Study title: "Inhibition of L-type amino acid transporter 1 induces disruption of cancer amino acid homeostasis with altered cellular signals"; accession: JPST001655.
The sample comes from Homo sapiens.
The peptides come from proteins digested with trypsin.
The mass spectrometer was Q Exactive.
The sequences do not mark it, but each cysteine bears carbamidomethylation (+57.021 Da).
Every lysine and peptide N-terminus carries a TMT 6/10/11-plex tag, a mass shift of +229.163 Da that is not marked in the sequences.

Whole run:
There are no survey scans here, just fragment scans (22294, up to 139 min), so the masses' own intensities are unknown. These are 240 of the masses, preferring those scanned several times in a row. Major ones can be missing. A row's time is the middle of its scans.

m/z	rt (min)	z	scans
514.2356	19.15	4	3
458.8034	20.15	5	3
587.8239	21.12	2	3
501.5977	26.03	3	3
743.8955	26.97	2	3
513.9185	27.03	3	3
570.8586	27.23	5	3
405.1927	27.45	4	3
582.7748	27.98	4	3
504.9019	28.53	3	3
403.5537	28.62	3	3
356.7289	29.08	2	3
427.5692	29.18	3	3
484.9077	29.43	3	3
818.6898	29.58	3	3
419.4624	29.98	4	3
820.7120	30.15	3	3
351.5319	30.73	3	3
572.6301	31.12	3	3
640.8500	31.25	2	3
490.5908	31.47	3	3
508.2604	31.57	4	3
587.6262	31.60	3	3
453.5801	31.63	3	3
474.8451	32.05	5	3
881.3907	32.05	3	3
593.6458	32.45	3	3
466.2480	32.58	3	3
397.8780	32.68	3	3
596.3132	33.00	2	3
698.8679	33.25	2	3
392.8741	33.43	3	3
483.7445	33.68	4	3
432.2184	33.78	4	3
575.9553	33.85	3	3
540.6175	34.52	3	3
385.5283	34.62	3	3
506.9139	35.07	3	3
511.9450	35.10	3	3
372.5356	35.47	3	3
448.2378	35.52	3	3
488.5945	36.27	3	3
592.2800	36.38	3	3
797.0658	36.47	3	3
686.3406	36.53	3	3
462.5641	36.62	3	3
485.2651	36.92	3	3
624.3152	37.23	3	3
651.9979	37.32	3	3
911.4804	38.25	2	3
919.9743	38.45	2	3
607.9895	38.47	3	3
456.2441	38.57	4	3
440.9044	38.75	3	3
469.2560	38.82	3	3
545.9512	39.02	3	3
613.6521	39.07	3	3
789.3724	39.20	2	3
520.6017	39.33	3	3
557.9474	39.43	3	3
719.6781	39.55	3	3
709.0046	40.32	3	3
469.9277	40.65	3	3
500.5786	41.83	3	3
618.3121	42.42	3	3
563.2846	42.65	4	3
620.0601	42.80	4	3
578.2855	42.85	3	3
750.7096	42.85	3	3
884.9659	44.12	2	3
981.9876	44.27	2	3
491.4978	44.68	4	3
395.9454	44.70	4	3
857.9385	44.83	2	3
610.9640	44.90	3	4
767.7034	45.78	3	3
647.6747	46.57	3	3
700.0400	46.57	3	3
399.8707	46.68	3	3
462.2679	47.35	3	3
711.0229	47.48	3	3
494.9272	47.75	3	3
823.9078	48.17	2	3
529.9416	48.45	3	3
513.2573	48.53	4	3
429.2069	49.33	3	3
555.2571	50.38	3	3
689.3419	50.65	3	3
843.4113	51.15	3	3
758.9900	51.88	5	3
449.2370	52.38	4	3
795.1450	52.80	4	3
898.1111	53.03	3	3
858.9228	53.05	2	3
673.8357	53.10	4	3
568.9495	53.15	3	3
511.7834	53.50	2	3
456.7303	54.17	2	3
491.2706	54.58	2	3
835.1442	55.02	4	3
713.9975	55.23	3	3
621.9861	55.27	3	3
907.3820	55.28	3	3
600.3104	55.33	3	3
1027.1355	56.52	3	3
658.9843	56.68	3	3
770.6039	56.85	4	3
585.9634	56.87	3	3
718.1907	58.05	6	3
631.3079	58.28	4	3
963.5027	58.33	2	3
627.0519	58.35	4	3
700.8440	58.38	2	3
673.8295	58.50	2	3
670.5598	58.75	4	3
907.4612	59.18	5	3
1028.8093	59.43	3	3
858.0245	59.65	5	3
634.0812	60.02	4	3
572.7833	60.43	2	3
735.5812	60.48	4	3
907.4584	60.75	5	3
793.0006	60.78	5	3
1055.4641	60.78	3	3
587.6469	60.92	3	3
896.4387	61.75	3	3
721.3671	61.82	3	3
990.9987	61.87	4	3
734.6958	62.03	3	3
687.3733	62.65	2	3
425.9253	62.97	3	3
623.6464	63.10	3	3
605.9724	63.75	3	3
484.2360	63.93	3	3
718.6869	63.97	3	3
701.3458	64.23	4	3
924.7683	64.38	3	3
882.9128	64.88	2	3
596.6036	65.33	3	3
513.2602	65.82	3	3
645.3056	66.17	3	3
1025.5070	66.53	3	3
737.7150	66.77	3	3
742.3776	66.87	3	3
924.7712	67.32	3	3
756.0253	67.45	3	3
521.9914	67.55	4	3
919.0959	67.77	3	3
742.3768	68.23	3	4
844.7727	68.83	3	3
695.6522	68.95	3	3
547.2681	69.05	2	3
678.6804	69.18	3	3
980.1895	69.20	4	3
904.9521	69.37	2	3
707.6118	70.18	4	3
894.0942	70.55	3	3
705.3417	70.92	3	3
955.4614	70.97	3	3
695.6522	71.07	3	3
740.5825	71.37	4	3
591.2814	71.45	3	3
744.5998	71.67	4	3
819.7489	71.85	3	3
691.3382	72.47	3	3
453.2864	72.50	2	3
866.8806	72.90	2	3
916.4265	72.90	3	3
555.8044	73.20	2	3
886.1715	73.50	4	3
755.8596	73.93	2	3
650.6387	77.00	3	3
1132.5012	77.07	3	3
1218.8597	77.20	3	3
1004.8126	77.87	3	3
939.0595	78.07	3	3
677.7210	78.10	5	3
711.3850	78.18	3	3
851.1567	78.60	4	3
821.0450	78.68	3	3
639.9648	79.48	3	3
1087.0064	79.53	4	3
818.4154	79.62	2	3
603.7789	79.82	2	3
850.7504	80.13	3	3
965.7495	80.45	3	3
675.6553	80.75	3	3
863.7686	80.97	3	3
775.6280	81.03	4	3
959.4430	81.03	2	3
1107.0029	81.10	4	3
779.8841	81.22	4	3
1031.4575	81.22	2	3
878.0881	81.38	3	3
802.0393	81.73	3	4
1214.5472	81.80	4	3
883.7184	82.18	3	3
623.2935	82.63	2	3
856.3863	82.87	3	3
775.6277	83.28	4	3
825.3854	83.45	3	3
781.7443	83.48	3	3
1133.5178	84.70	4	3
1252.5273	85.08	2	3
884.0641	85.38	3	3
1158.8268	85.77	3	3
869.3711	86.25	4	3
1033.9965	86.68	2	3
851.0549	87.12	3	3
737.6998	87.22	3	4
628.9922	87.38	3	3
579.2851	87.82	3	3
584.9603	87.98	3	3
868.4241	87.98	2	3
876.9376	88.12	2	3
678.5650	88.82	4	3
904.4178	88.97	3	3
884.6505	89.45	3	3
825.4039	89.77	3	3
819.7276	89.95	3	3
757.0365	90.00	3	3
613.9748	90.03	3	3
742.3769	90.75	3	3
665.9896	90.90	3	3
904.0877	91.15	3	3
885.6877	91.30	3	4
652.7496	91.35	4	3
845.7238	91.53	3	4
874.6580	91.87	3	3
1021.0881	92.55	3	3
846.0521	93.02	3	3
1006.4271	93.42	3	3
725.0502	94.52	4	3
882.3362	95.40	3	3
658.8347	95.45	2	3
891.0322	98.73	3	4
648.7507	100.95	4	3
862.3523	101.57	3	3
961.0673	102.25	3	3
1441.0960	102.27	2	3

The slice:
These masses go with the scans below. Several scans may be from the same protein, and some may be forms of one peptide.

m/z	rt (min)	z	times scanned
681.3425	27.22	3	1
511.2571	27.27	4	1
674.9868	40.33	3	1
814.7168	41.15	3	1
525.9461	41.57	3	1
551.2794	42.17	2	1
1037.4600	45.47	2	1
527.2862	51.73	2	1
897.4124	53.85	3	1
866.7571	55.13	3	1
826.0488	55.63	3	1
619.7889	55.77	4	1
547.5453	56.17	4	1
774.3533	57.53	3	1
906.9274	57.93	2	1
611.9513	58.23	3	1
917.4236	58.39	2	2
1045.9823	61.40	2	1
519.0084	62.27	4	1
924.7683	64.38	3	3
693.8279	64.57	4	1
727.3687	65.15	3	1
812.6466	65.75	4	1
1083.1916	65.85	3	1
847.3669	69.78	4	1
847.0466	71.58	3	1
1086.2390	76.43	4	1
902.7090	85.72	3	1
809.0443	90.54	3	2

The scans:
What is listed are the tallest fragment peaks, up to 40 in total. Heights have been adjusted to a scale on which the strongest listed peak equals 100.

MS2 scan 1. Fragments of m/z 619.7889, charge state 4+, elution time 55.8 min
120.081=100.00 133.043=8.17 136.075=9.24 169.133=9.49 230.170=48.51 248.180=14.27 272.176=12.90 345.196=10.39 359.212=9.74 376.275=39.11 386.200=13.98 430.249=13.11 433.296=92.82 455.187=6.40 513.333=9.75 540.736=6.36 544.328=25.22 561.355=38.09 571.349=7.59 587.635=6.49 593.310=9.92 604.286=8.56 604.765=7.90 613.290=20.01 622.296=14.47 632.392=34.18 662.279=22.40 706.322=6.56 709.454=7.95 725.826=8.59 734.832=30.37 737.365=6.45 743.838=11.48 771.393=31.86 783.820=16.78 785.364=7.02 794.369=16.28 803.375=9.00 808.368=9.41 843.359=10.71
Rank 1: DGGRSS[+79.9663]PGGQDEGGFMAQGK - 80%; DGGRS[+79.9663]SPGGQDEGGFMAQGK - 20%
Localization is not certain.
Labelled peaks for the first candidate:
  120.08 immonium F
  230.17 whole tag
  345.20 b1
  376.28 y1
  386.20 b6-98^2
  433.30 y2
  455.19 int PGGQD
  540.74 b9^2
  544.33 y3-17
  561.36 y3
  604.77 b10^2
  613.29 b11-98^2
  632.39 y4
  662.28 b11^2
  706.32 b13-98^2
  734.83 b14-98^2
  771.39 b6-98
  783.82 b14^2
  808.37 b15-98^2

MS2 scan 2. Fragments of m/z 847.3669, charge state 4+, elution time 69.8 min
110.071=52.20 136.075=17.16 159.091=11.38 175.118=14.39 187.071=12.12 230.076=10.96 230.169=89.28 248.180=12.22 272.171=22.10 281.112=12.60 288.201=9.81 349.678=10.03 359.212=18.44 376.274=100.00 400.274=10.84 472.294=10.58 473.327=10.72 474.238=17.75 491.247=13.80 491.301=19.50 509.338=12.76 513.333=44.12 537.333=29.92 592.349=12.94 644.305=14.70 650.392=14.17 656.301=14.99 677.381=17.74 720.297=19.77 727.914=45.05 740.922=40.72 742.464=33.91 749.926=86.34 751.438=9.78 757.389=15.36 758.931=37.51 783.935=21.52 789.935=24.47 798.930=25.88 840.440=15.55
Rank 1: M[+15.9949]NCS[+79.9663]PTSQIDNIGEEEMDASTTHHK - 85%
Labelled peaks:
  110.07 immonium H
  230.17 whole tag
  376.27 y1
  491.25 b2
  513.33 y2
  650.39 y3
  720.30 b4-98
  751.44 y4

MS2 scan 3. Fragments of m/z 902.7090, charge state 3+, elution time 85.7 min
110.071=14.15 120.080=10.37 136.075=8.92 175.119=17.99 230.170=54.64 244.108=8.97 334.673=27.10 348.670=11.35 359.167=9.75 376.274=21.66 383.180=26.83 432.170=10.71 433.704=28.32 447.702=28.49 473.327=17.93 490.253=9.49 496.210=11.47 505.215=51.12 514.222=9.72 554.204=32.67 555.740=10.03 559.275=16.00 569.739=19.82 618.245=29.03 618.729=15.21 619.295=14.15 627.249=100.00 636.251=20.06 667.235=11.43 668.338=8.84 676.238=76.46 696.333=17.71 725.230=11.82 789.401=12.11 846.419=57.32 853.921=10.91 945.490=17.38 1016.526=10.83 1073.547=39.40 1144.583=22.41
Rank 1: MES[+79.9663]HS[+79.9663]EDEDLAGAVGGLGWNSR - 99%
Labelled peaks:
  110.07 immonium H
  175.12 y1
  230.17 whole tag
  244.11 int GW
  348.67 b4-98^2
  359.17 y3-17
  432.17 b5-98^2
  490.25 b2
  554.20 b7-98^2
  559.28 b3-98
  618.73 b8-98^2
  619.30 y5
  676.24 b9-98^2
  696.33 b4-98
  725.23 b9^2
  789.40 y7
  846.42 y8
  945.49 y9
  1016.53 y10
  1073.55 y11
  1144.58 y12

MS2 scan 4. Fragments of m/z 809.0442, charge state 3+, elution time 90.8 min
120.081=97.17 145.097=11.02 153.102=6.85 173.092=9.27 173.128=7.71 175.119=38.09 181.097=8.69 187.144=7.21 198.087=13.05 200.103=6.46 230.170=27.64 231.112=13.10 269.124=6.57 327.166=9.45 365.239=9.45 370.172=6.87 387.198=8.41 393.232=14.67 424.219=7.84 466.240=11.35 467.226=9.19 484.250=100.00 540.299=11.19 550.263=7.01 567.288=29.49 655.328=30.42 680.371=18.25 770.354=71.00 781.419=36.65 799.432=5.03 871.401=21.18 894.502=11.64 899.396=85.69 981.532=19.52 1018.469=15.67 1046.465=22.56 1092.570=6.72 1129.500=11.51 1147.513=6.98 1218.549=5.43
Rank 1: YFDDEFTAQSITIT[+79.9663]PPDR - 99%
Labelled peaks:
  120.08 immonium F
  145.10 int TA-28
  173.09 int TA
  175.12 y1
  200.10 int AQ
  230.17 whole tag
  365.24 a1
  370.17 y3-17
  387.20 y3
  393.23 b1
  466.24 y4-18
  467.23 y4-17
  484.25 y4
  540.30 b2
  567.29 y5-98
  655.33 b3
  680.37 y6-98
  770.35 b4
  781.42 y7-98
  871.40 a5
  894.50 y8-98
  899.40 b5
  981.53 y9-98
  1018.47 a6
  1046.47 b6
  1129.50 b7-18
  1147.51 b7
  1218.55 b8

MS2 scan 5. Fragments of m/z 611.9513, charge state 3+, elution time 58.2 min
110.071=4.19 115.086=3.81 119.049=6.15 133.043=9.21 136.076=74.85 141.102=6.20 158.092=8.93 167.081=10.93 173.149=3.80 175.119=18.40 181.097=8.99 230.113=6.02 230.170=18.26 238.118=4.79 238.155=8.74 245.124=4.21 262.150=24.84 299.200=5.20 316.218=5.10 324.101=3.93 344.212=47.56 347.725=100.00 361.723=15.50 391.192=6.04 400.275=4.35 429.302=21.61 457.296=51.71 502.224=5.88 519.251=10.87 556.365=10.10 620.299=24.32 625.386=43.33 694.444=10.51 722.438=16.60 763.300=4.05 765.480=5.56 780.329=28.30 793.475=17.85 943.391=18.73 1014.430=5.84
Rank 1: NLVS[+79.9663]PAYCTQESR - 99%
Labelled peaks:
  133.04 immonium C(cam)
  136.08 immonium Y
  158.09 y1-17
  175.12 y1
  230.11 int TQ
  230.17 whole tag
  245.12 y2-17
  262.15 y2
  316.22 a1
  324.10 int YC
  344.21 b1
  391.19 y3
  429.30 a2
  457.30 b2
  502.22 y4-17
  519.25 y4
  556.37 b3
  620.30 y5
  625.39 b4-98
  722.44 b5-98
  763.30 y6-17
  780.33 y6
  793.48 b6-98
  943.39 y7
  1014.43 y8

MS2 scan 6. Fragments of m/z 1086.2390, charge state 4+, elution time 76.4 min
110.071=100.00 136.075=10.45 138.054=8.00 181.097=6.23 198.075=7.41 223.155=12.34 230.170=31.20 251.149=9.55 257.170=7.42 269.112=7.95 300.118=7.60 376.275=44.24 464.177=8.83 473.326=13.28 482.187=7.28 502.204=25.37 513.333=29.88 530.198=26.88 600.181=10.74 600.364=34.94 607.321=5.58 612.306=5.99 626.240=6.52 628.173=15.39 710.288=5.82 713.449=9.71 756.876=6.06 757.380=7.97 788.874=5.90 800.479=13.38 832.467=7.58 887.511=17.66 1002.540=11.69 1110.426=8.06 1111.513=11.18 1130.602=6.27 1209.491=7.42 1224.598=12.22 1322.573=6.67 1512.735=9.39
Rank 1: none found

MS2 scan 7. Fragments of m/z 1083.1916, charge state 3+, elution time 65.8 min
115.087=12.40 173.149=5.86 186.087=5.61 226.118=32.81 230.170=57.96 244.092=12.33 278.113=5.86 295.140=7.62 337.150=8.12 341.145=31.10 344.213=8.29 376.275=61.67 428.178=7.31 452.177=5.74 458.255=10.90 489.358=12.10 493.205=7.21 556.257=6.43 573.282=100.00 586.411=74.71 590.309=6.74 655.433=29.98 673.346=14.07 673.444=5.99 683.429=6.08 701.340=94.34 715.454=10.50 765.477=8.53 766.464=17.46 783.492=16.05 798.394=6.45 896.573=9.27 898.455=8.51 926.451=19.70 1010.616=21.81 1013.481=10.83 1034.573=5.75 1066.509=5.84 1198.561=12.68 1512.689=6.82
Rank 1: NNDQPQSANANEPQDSTVNLQS[+79.9663]PLK - 99%
Labelled peaks:
  186.09 int AN
  226.12 int QP
  230.17 whole tag
  244.09 int DQ
  341.15 int DQP
  344.21 b1
  376.28 y1
  428.18 int PQDS
  458.26 b2
  489.36 y2
  556.26 b3-17
  573.28 b3
  586.41 y3
  655.43 y4-98
  673.35 a4
  701.34 b4
  783.49 y5-98
  798.39 b5
  896.57 y6-98
  898.46 a6
  926.45 b6
  1010.62 y7-98
  1013.48 b7
  1066.51 b8-18
  1198.56 b9
  1512.69 b12

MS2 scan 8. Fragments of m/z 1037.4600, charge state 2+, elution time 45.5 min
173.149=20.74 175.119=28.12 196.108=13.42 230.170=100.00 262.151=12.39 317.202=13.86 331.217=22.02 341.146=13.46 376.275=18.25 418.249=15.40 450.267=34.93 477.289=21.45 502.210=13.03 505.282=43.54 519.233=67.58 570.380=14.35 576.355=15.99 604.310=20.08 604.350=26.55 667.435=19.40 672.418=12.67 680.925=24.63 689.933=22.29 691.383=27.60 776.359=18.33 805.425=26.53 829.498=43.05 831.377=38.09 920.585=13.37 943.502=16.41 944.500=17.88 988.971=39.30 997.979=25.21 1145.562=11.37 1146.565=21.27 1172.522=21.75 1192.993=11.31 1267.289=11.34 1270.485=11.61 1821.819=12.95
Rank 1: TSSVSNPQDSVGS[+79.9663]PCSR - 80%; TSSVSNPQDS[+79.9663]VGSPCSR - 15%
Localization is not certain.
Labelled peaks for the first candidate:
  175.12 y1
  230.17 whole tag
  262.15 y2
  331.22 b1
  341.15 int PQD
  418.25 b2
  477.29 a3
  502.21 y4-17
  505.28 b3
  519.23 y4
  576.36 a4
  604.35 b4
  691.38 b5
  805.43 b6
  831.38 y8-98
  1145.56 b9

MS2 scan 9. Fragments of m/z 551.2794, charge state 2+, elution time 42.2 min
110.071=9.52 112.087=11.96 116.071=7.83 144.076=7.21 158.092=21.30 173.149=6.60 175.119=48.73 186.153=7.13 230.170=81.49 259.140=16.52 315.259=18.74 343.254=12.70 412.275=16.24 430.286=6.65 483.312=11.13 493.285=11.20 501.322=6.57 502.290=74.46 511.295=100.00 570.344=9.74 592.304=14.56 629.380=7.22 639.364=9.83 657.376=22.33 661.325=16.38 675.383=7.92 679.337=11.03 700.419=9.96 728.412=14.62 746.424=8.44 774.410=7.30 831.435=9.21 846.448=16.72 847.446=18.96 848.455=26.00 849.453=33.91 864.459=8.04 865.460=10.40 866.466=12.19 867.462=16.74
Rank 1: ISAS[+79.9663]SATR - 35%; IS[+79.9663]ASSATR - 35%; ISASS[+79.9663]ATR - 15%; ISASSAT[+79.9663]R - 5%
Localization is not certain.
Labelled peaks for the first candidate:
  112.09 immonium R-17
  158.09 y1-17
  175.12 y1
  230.17 whole tag
  259.14 y2-17
  315.26 a1
  343.25 b1
  412.28 b2-18
  430.29 b2
  483.31 b3-18
  501.32 b3
  502.29 precursor-98^2
  570.34 b4-98
  657.38 b5-98
  661.33 y7-98
  728.41 b6-98

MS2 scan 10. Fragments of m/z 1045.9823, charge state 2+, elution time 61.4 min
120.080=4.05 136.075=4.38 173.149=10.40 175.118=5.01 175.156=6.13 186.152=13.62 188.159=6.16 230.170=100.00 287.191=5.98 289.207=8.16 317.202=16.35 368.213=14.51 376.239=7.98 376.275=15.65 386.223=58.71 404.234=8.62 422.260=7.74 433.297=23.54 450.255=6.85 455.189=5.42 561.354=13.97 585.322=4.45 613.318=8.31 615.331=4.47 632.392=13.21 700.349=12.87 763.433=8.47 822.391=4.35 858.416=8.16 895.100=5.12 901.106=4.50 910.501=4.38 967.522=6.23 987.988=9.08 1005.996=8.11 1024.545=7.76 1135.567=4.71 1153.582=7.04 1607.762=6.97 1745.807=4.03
Rank 1: SS[+79.9663]PGGQDEGGFMAQGK - 99%
Labelled peaks:
  120.08 immonium F
  230.17 whole tag
  289.21 a1
  317.20 b1
  376.28 y1
  386.22 b2-98
  433.30 y2
  455.19 int PGGQD
  561.35 y3
  632.39 y4
  763.43 y5
  910.50 y6
  967.52 y7
  1024.55 y8
  1135.57 y9-18
  1153.58 y9
  1607.76 y14

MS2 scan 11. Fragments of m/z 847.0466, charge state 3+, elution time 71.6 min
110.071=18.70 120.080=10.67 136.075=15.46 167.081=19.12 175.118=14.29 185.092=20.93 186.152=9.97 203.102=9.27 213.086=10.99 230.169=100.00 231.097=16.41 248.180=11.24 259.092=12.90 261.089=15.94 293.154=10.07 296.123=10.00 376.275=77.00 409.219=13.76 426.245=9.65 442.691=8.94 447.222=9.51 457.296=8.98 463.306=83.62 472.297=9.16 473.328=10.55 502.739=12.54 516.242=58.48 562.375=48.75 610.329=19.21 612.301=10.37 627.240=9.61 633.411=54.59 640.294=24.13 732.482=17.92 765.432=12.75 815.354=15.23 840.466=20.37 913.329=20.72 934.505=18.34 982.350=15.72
Rank 1: CGS[+79.9663]PSDSSTTEEMEVAVSK - 90%
Labelled peaks:
  167.08 int PS-18
  185.09 int PS
  203.10 int TT
  213.09 int TE-18
  230.17 whole tag
  231.10 int TE
  259.09 int EE
  261.09 int EM
  376.28 y1
  447.22 b2
  463.31 y2
  516.24 b3-98
  562.38 y3
  633.41 y4
  732.48 y5
  815.35 b6-98
  913.33 b6
  982.35 b7-18

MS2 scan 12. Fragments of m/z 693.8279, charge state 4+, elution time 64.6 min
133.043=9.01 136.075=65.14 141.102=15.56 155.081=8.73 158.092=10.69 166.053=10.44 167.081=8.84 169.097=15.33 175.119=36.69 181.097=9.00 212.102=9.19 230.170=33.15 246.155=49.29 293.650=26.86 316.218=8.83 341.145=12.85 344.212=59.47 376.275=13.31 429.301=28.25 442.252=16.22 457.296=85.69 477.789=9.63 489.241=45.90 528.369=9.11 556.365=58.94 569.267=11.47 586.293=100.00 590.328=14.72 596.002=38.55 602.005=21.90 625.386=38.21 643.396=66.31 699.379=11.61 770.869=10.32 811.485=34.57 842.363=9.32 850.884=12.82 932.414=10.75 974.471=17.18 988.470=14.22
Against scan 5, this peptide measures about 938.45 Da heavier. Shared peaks include scan 5's b1, b2, b3 and y1.
Rank 1: NLVSPAYCTQES[+79.9663]REEIPGGEAR - 60%; NLVSPAYCT[+79.9663]QESREEIPGGEAR - 40%
Localization is not certain.
Labelled peaks for the first candidate:
  133.04 immonium C(cam)
  136.08 immonium Y
  141.10 int PA-28
  155.08 int PG
  158.09 y1-17
  169.10 int PA
  175.12 y1
  212.10 int PGG
  230.17 whole tag
  246.16 y2
  293.65 y6^2
  316.22 a1
  341.15 int PGGE
  344.21 b1
  429.30 a2
  457.30 b2
  489.24 y5
  528.37 a3
  556.37 b3
  569.27 y6-17
  586.29 y6
  625.39 b4-18
  643.40 b4
  699.38 y7
  770.87 y14-98^2
  811.49 b6
  850.88 y15-98^2
  932.41 y16-98^2
  988.47 b15-98^2

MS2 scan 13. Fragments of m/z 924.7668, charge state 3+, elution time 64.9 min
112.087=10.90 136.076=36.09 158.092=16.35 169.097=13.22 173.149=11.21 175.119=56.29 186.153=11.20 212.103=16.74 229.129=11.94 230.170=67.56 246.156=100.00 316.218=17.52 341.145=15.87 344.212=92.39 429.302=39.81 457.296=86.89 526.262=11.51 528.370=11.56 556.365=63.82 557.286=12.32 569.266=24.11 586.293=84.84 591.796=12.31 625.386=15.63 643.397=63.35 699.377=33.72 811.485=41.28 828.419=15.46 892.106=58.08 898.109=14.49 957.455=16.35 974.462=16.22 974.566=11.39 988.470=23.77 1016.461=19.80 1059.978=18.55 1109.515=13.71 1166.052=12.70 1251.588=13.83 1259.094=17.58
Compared with scan 5, the neutral mass is about 938.45 Da heavier. The peaks in common include scan 5's b1, b2, b3 and y1.
Rank 1: NLVSPAYCTQES[+79.9663]REEIPGGEAR - 90%; NLVSPAYCT[+79.9663]QESREEIPGGEAR - 5%
Localization is not certain.
Labelled peaks for the first candidate:
  112.09 immonium R-17
  136.08 immonium Y
  158.09 y1-17
  169.10 int PA
  175.12 y1
  212.10 int PGG
  229.13 y2-17
  230.17 whole tag
  246.16 y2
  316.22 a1
  341.15 int PGGE
  344.21 b1
  429.30 a2
  457.30 b2
  528.37 a3
  556.37 b3
  557.29 y10^2
  569.27 y6-17
  586.29 y6
  591.80 y11-98^2
  625.39 b4-18
  643.40 b4
  699.38 y7
  811.49 b6
  828.42 y8
  892.11 precursor-98^3
  957.46 y9
  988.47 b15-98^2
  1016.46 y18-98^2
  1059.98 y19-98^2
  1109.52 y20-98^2
  1166.05 y21-98^2

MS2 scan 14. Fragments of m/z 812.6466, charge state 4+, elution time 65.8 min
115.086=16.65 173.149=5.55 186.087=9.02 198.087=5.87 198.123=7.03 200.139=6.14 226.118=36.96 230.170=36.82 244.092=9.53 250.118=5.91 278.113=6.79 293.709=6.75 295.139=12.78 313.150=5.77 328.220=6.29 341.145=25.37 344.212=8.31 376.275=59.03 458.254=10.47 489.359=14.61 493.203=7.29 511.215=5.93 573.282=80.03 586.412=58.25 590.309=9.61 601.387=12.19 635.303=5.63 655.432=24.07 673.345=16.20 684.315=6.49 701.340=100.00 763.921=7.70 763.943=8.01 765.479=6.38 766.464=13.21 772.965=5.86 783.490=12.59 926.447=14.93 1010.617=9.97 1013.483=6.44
The same neutral mass as scan 7, at another charge and at about the same time. Shared peaks include scan 7's b2, b3, b4, b6, b7, y1, y2 and y3.
Rank 1: NNDQPQSANANEPQDSTVNLQS[+79.9663]PLK - 99%
Labelled peaks:
  186.09 int AN
  198.12 int QP-28
  226.12 int QP
  230.17 whole tag
  244.09 int DQ
  293.71 y3^2
  295.14 int PQS-18
  313.15 int PQS
  328.22 y4-98^2
  341.15 int DQP
  344.21 b1
  376.28 y1
  458.25 b2
  489.36 y2
  573.28 b3
  586.41 y3
  655.43 y4-98
  673.35 a4
  684.32 b4-17
  701.34 b4
  783.49 y5-98
  926.45 b6
  1010.62 y7-98
  1013.48 b7

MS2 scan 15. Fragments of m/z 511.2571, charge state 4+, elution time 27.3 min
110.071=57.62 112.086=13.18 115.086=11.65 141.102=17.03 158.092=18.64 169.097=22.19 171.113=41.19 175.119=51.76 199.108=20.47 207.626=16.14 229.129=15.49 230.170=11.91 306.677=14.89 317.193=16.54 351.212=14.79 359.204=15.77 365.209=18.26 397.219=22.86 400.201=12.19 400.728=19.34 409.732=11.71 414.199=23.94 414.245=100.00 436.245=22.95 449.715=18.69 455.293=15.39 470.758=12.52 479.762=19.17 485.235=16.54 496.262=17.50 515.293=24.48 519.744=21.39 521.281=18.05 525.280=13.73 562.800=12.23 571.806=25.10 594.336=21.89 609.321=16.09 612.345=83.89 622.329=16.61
Rank 1: RS[+79.9663]HHAASTTTAPTPAAR - 99%
Labelled peaks:
  110.07 immonium H
  112.09 immonium R-17
  141.10 int AP-28
  158.09 y1-17
  169.10 int AP
  171.11 int PT-28
  175.12 y1
  199.11 int PT
  207.63 y4^2
  229.13 y2-17
  230.17 whole tag
  306.68 y6^2
  317.19 y3
  365.21 b4-98^2
  397.22 y4-17
  400.73 b5-98^2
  414.20 b4^2
  414.25 y4
  436.25 b6-98^2
  449.72 b5^2
  455.29 b2-98
  479.76 b7-98^2
  485.24 b6^2
  515.29 y5
  519.74 b7-18^2
  525.28 a2
  594.34 y6-18
  612.35 y6

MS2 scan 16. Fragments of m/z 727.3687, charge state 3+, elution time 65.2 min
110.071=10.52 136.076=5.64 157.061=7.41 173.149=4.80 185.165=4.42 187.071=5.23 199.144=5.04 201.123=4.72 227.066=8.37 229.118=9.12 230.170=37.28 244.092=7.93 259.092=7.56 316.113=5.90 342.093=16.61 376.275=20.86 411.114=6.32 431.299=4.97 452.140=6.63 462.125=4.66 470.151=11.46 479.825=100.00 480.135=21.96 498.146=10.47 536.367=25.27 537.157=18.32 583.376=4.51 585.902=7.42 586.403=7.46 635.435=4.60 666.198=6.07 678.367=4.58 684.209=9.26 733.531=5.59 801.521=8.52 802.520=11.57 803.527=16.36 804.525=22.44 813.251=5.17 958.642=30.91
Rank 1: none found

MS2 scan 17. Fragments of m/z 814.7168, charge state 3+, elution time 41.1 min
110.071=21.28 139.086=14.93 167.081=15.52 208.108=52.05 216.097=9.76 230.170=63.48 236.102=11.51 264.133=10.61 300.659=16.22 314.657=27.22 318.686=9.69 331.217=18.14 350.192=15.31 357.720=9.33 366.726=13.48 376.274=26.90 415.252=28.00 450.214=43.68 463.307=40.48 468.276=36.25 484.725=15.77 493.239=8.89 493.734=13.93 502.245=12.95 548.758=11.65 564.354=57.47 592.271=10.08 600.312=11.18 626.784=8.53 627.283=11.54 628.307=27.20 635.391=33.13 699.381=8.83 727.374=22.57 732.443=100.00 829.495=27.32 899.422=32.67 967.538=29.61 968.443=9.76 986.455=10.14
Rank 1: THCVGDSQS[+79.9663]SASSPPATSK - 45%; THCVGDS[+79.9663]QSSASSPPATSK - 30%; THCVGDSQSSASS[+79.9663]PPATSK - 15%
Localization is not certain.
Labelled peaks for the first candidate:
  110.07 immonium H
  216.10 int SQ
  230.17 whole tag
  314.66 b3^2
  331.22 b1
  357.72 y5-18^2
  366.73 y5^2
  376.27 y1
  415.25 y6^2
  450.21 b6^2
  463.31 y2
  468.28 b2
  484.73 b7-18^2
  493.73 b7^2
  548.76 b8-18^2
  564.35 y3
  592.27 b9-98^2
  600.31 a3
  628.31 b3
  635.39 y4
  699.38 a4
  727.37 b4
  732.44 y5
  829.50 y6
  899.42 b6
  968.44 b7-18
  986.46 b7

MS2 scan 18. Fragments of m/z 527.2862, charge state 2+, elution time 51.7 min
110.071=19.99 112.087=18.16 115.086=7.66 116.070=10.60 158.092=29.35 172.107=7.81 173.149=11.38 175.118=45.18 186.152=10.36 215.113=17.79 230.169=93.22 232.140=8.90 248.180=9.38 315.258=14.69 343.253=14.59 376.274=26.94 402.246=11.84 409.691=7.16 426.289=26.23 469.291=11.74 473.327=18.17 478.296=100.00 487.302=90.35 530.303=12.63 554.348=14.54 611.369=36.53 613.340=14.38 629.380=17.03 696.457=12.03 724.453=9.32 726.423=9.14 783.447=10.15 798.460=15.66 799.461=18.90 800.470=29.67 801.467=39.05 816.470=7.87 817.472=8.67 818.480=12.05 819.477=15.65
Rank 1: LT[+79.9663]QGIGR - 99%
Labelled peaks:
  112.09 immonium R-17
  158.09 y1-17
  175.12 y1
  215.11 y2-17
  230.17 whole tag
  232.14 y2
  315.26 a1
  343.25 b1
  402.25 y4
  426.29 b2-98
  478.30 precursor-98^2
  530.30 y5
  554.35 b3-98
  611.37 b4-98
  613.34 y6-98
  724.45 b5-98

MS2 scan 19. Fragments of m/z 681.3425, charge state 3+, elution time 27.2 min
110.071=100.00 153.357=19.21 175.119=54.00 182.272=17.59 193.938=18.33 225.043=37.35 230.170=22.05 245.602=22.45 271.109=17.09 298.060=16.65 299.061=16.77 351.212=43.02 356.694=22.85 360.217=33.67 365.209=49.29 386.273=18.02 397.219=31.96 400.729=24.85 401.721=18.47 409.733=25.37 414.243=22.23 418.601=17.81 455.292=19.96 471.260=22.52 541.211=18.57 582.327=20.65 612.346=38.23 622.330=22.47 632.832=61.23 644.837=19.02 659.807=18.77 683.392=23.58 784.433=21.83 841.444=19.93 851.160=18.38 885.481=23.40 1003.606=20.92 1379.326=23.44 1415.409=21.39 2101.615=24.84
The same neutral mass as scan 15, in a different charge state and at about the same time. Recurring here: that scan's y1, y4 and y6.
Rank 1: RS[+79.9663]HHAASTTTAPTPAAR - 98%
Labelled peaks:
  110.07 immonium H
  175.12 y1
  230.17 whole tag
  365.21 b4-98^2
  386.27 b1
  397.22 y4-17
  400.73 b5-98^2
  414.24 y4
  455.29 b2-98
  612.35 y6
  683.39 y7
  784.43 y8
  885.48 y9

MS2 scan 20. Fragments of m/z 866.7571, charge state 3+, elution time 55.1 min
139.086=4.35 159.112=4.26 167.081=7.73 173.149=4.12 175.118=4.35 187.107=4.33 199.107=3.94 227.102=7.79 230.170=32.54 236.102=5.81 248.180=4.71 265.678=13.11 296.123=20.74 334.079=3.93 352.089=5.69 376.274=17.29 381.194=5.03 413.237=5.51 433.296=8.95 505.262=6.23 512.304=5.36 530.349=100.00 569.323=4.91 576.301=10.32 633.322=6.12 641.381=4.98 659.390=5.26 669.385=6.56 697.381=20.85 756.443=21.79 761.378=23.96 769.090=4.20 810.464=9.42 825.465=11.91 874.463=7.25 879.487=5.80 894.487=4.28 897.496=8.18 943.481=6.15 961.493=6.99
Rank 1: M[+15.9949]QAGQISVQSSEPSS[+79.9663]PEPGK - 90%
Labelled peaks:
  159.11 int SV-28
  187.11 int SV
  199.11 int EP-28
  227.10 int EP
  230.17 whole tag
  265.68 y3^2
  334.08 int PSS[+79.9663]-18
  352.09 int PSS[+79.9663]
  376.27 y1
  413.24 y6-98^2
  433.30 y2
  505.26 b2
  512.30 b3-64
  530.35 y3
  569.32 b4-64
  576.30 b3
  633.32 b4
  641.38 y4-18
  659.39 y4
  697.38 b5-64
  756.44 y5
  761.38 b5
  810.46 b6-64
  825.47 y6-98
  874.46 b6
  897.50 b7-64
  943.48 b7-18
  961.49 b7

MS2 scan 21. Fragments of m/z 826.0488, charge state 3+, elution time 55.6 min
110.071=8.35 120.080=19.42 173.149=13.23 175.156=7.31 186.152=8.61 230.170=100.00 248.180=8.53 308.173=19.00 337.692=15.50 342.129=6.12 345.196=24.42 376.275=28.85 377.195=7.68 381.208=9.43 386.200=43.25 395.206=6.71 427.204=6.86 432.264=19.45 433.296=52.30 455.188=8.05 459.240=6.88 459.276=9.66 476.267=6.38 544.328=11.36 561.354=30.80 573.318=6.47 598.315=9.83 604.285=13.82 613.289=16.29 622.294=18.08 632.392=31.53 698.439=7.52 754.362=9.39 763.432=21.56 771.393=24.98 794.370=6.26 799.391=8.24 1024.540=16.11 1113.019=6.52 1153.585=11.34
Relative to scan 10, the neutral mass is about 385.17 Da heavier. Recurring here: scan 10's y1, y2, y3, y4, y5, y8 and y9.
Rank 1: DGGRSS[+79.9663]PGGQDEGGFMAQGK - 90%; DGGRS[+79.9663]SPGGQDEGGFMAQGK - 10%
Localization is not certain.
Labelled peaks for the first candidate:
  120.08 immonium F
  230.17 whole tag
  308.17 b4^2
  345.20 b1
  376.28 y1
  386.20 b6-98^2
  433.30 y2
  455.19 int PGGQD
  459.24 b3
  544.33 y3-17
  561.35 y3
  598.32 b4-17
  613.29 b11-98^2
  632.39 y4
  763.43 y5
  771.39 b6-98
  1024.54 y8
  1153.59 y9

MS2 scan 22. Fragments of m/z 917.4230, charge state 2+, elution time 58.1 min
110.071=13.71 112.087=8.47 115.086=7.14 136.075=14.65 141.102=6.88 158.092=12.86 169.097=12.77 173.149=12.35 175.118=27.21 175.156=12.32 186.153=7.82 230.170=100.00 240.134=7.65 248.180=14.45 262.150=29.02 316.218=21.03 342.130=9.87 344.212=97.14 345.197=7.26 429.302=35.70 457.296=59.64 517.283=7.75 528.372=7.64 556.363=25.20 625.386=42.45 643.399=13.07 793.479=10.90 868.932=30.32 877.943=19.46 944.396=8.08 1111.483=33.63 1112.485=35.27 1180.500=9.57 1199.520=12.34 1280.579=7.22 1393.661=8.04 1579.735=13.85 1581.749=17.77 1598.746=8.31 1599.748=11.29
The same neutral mass as scan 5, at another charge and at about the same time. The peaks in common include scan 5's b1, b2, b3, y1 and y2.
Rank 1: NLVS[+79.9663]PAYCTQESR - 99%
Labelled peaks:
  112.09 immonium R-17
  136.08 immonium Y
  141.10 int PA-28
  158.09 y1-17
  169.10 int PA
  175.12 y1
  230.17 whole tag
  262.15 y2
  316.22 a1
  344.21 b1
  429.30 a2
  457.30 b2
  528.37 a3
  556.36 b3
  625.39 b4-98
  793.48 b6-98
  1111.48 y9
  1112.49 y9+i
  1180.50 y10-98

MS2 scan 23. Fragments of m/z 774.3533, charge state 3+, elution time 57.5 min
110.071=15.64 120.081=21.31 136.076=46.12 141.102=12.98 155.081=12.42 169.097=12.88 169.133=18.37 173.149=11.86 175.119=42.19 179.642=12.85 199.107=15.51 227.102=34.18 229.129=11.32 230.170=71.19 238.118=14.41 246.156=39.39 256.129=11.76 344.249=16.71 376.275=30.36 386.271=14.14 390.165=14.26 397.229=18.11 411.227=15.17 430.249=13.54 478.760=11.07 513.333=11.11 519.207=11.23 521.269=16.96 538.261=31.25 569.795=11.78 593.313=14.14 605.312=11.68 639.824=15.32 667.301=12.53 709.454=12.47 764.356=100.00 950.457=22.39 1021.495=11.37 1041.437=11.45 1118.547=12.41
Rank 1: RPM[+15.9949]SGEY[+79.9663]GPASVPEYEAR - 70%; RPM[+15.9949]S[+79.9663]GEYGPASVPEYEAR - 25%
Localization is not certain.
Labelled peaks for the first candidate:
  136.08 immonium Y
  141.10 int PA-28
  155.08 int GP
  169.10 int PA
  175.12 y1
  199.11 int PE-28
  227.10 int PE
  229.13 y2-17
  230.17 whole tag
  238.12 int PAS-18
  246.16 y2
  256.13 int PAS
  386.27 b1
  390.17 int PEY
  519.21 int PEYE
  538.26 y4
  667.30 y5
  764.36 y6
  950.46 y8
  1021.50 y9
  1118.55 y10

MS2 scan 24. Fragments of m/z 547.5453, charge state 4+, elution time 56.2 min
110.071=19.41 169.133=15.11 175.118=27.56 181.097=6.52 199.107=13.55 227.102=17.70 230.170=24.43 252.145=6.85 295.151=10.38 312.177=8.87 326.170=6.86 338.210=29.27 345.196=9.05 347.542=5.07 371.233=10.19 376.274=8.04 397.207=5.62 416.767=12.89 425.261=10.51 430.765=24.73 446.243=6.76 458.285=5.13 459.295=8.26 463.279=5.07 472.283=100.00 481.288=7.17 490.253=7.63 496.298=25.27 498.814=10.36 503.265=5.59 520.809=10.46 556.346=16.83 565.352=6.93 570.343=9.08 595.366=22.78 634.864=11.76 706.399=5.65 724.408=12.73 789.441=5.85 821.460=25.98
Rank 1: DTGKT[+79.9663]PVEPEVAIHR - 99%
Labelled peaks:
  110.07 immonium H
  175.12 y1
  199.11 int EP-28
  227.10 int EP
  230.17 whole tag
  295.15 y2-17
  312.18 y2
  326.17 int PVE
  345.20 b1
  397.21 int PEVA
  425.26 y3
  430.77 b4^2
  446.24 b2
  472.28 b5-98^2
  496.30 y4
  503.27 b3
  520.81 b6-98^2
  570.34 b7-98^2
  595.37 y5
  634.86 b8-98^2
  706.40 y6-18
  724.41 y6
  821.46 y7

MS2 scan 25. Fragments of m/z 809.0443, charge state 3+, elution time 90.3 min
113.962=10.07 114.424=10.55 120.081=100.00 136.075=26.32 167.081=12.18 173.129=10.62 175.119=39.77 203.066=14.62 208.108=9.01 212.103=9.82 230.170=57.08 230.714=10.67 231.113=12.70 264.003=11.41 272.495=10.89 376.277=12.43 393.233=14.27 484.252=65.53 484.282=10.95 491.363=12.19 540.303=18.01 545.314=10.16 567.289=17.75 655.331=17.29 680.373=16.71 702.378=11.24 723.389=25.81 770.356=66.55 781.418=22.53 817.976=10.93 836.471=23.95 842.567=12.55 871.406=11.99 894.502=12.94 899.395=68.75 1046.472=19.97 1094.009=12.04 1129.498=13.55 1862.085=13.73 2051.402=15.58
The same precursor as scan 4. The peaks in common include scan 4's b1, b2, b3, b4, b5, b6, y1 and y4.
Rank 1: YFDDEFTAQSITIT[+79.9663]PPDR - 99%
Labelled peaks:
  120.08 immonium F
  136.08 immonium Y
  175.12 y1
  230.17 whole tag
  393.23 b1
  484.25 y4
  540.30 b2
  567.29 y5-98
  655.33 b3
  680.37 y6-98
  770.36 b4
  781.42 y7-98
  871.41 a5
  894.50 y8-98
  899.40 b5
  1046.47 b6
  1129.50 b7-18

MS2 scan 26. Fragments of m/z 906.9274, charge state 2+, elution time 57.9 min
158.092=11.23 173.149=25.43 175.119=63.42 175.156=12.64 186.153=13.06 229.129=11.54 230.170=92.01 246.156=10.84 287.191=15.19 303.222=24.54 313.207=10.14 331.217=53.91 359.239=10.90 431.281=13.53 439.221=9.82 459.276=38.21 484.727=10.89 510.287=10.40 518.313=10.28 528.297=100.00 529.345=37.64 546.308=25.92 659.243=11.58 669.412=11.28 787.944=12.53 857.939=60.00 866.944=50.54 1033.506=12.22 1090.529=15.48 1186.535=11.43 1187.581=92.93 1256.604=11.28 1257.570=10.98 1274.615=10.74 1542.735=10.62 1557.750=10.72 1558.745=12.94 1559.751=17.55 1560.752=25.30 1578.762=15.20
Rank 1: TQS[+79.9663]PGGCSAEAVLAR - 99%
Labelled peaks:
  158.09 y1-17
  175.12 y1
  229.13 y2-17
  230.17 whole tag
  246.16 y2
  303.22 a1
  331.22 b1
  359.24 y3
  431.28 a2
  459.28 b2
  528.30 b3-98
  529.35 y5
  857.94 precursor-98^2
  1033.51 y10
  1090.53 y11
  1186.54 b10-98
  1187.58 y12
  1256.60 y13-98
  1257.57 b11-98

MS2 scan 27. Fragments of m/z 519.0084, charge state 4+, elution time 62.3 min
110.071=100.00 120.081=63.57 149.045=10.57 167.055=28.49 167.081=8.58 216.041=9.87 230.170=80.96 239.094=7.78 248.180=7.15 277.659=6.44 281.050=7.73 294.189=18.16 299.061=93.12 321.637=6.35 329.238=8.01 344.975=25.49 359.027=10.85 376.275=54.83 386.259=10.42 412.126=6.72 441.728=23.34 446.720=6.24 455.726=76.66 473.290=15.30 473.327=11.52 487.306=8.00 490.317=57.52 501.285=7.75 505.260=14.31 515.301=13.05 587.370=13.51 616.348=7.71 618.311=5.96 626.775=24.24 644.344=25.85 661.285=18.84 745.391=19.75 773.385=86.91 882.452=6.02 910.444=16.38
Rank 1: VGEEEHVY[+79.9663]SFPNK - 90%; VGEEEHVYS[+79.9663]FPNK - 10%
Localization is not certain.
Labelled peaks for the first candidate:
  110.07 immonium H
  120.08 immonium F
  216.04 immonium Y(ph)
  230.17 whole tag
  294.19 y3^2
  329.24 b1
  376.28 y1
  386.26 b2
  446.72 b6-18^2
  455.73 b6^2
  473.29 y2-17
  487.31 a3
  490.32 y2
  505.26 b7^2
  515.30 b3
  587.37 y3
  616.35 a4
  626.78 b8^2
  644.34 b4
  661.29 b9-18^2
  745.39 a5
  773.39 b5
  882.45 a6
  910.44 b6

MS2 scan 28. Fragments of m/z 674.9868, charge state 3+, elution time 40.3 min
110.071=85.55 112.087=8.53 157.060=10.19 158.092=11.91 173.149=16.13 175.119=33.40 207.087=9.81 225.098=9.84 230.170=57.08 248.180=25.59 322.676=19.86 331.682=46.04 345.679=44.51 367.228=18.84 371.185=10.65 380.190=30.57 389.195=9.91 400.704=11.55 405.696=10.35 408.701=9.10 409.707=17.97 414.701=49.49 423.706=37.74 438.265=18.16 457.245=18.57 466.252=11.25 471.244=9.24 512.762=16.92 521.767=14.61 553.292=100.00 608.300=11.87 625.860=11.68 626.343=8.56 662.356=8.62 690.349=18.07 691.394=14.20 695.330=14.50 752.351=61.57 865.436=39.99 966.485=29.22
Rank 1: HADHSS[+79.9663]LTLGSGSSTTR - 50%; HADHS[+79.9663]SLTLGSGSSTTR - 50%
Localization is not certain.
Labelled peaks for the first candidate:
  110.07 immonium H
  112.09 immonium R-17
  158.09 y1-17
  175.12 y1
  207.09 int HS-18
  225.10 int HS
  230.17 whole tag
  345.68 b4^2
  367.23 b1
  380.19 b5-18^2
  389.20 b5^2
  423.71 b6-98^2
  438.27 b2
  553.29 b3
  608.30 y6
  662.36 a4
  690.35 b4
  695.33 y7
  752.35 y8
  865.44 y9
  966.49 y10

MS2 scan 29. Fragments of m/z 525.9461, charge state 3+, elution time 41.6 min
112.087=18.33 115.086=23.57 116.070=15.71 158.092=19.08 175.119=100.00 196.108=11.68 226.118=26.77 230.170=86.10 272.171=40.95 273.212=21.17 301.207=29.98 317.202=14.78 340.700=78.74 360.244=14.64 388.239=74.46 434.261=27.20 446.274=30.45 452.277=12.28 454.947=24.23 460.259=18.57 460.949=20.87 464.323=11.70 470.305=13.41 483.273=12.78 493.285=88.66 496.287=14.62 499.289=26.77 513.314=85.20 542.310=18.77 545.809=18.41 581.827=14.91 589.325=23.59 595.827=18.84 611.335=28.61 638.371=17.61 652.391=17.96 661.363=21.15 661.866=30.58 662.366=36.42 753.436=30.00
Rank 1: ASPGS[+79.9663]PTRPQIR - 99%
Labelled peaks:
  112.09 immonium R-17
  158.09 y1-17
  175.12 y1
  226.12 int PQ
  230.17 whole tag
  273.21 a1
  301.21 b1
  360.24 a2
  388.24 b2
  434.26 y7^2
  483.27 b8-98^2
  493.29 precursor-98^3
  496.29 y4-17
  513.31 y4
  542.31 b4
  545.81 y10-98^2
  589.33 y11-98^2
  595.83 b10-98^2
  611.34 b5-98
  652.39 y5-17
  753.44 y6-17

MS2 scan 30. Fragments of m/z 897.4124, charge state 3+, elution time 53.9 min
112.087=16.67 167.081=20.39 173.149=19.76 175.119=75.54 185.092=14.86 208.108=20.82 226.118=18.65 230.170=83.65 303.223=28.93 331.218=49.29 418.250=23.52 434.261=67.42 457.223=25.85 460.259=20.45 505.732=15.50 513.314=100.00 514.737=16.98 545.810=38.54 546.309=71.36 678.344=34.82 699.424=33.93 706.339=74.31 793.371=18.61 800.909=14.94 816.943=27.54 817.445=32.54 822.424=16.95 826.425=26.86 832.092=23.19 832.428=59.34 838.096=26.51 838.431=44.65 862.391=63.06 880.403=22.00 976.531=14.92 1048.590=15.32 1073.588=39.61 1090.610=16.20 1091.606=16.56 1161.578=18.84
Rank 1: TSQCSSPSLSAS[+79.9663]PGS[+79.9663]PTRPQIR - 45%; TSQCSS[+79.9663]PSLSASPGS[+79.9663]PTRPQIR - 25%; TSQCSSPS[+79.9663]LSASPGS[+79.9663]PTRPQIR - 10%; TSQCSSPSLS[+79.9663]ASPGS[+79.9663]PTRPQIR - 5%
Localization is not certain.
Labelled peaks for the first candidate:
  112.09 immonium R-17
  167.08 int SP-18
  175.12 y1
  185.09 int SP
  226.12 int PQ
  230.17 whole tag
  303.22 a1
  331.22 b1
  418.25 b2
  434.26 y7^2
  513.31 y4
  545.81 y10-98^2
  546.31 b3
  678.34 a4
  706.34 b4
  793.37 b5
  862.39 b6-18
  880.40 b6
  1090.61 y10-98
  1091.61 y10-98+i

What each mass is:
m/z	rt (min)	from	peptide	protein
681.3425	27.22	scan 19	RS[+79.9663]HHAASTTTAPTPAAR	HUWE1
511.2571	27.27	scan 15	RS[+79.9663]HHAASTTTAPTPAAR	HUWE1
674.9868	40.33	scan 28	HADHSS[+79.9663]LTLGSGSSTTR (site uncertain)	HUWE1
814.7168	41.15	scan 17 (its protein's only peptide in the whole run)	THCVGDSQS[+79.9663]SASSPPATSK (site uncertain)	ZNF335 (rests on one peptide)
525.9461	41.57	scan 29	ASPGS[+79.9663]PTRPQIR	ZEB1
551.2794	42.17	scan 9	ISAS[+79.9663]SATR (site uncertain)	PXN
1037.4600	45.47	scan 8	TSSVSNPQDSVGS[+79.9663]PCSR (site uncertain)	PXN
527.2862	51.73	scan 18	LT[+79.9663]QGIGR	HUWE1
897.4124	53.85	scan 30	TSQCSSPSLSAS[+79.9663]PGS[+79.9663]PTRPQIR (site uncertain)	ZEB1
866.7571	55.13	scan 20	M[+15.9949]QAGQISVQSSEPSS[+79.9663]PEPGK	ZEB1
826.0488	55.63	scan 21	DGGRSS[+79.9663]PGGQDEGGFMAQGK (site uncertain)	PXN
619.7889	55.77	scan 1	DGGRSS[+79.9663]PGGQDEGGFMAQGK (site uncertain)	PXN
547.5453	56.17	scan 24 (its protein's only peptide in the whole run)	DTGKT[+79.9663]PVEPEVAIHR	RPS20 (rests on one peptide)
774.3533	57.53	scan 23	RPM[+15.9949]SGEY[+79.9663]GPASVPEYEAR (site uncertain)	FAM169A
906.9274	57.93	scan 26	TQS[+79.9663]PGGCSAEAVLAR	HEXIM2
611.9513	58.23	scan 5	NLVS[+79.9663]PAYCTQESR	TXLNG
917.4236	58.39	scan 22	NLVS[+79.9663]PAYCTQESR	TXLNG
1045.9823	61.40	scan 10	SS[+79.9663]PGGQDEGGFMAQGK	PXN
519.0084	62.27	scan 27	VGEEEHVY[+79.9663]SFPNK (site uncertain)	PXN
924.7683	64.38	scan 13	NLVSPAYCTQES[+79.9663]REEIPGGEAR (site uncertain)	TXLNG
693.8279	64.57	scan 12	NLVSPAYCTQES[+79.9663]REEIPGGEAR (site uncertain)	TXLNG
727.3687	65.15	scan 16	not assigned	-
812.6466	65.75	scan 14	NNDQPQSANANEPQDSTVNLQS[+79.9663]PLK	ZEB1
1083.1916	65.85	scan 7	NNDQPQSANANEPQDSTVNLQS[+79.9663]PLK	ZEB1
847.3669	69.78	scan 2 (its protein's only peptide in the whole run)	M[+15.9949]NCS[+79.9663]PTSQIDNIGEEEMDASTTHHK	AKT3 (rests on one peptide)
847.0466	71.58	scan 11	CGS[+79.9663]PSDSSTTEEMEVAVSK	AKT2
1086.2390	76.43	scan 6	not assigned	-
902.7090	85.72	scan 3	MES[+79.9663]HS[+79.9663]EDEDLAGAVGGLGWNSR	HEXIM2
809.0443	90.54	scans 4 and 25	YFDDEFTAQSITIT[+79.9663]PPDR	AKT2

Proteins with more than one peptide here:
- Scans 1, 8, 9, 10, 21 and 27: 5 peptides of Paxillin (PXN, P49023). These scans cover residues 94-123, 257-264 and 298-317 of its 591 residues.
- Scans 3 and 26: 2 peptides of Protein HEXIM2 (HEXIM2, Q96MH2). These scans cover residues 49-70 and 74-88 of its 286 residues.
- Scans 4, 11 and 25: 2 peptides of RAC-beta serine/threonine-protein kinase (AKT2, P31751). These scans cover residues 124-142 and 438-455 of its 481 residues.
- Scans 5, 12, 13 and 22: 2 peptides of Gamma-taxilin (TXLNG, Q9NUQ3). These scans cover residues 94-115 of its 528 residues.
- Scans 7, 14, 20, 29 and 30: 4 peptides of Zinc finger E-box-binding homeobox 1 (ZEB1, P37275). These scans cover residues 308-329, 632-651 and 658-682 of its 1124 residues.
- Scans 15, 18, 19 and 28: 3 peptides of E3 ubiquitin-protein ligase HUWE1 (HUWE1, Q7Z6Z7). These scans cover residues 1083-1099 and 2522-2545 of its 4374 residues.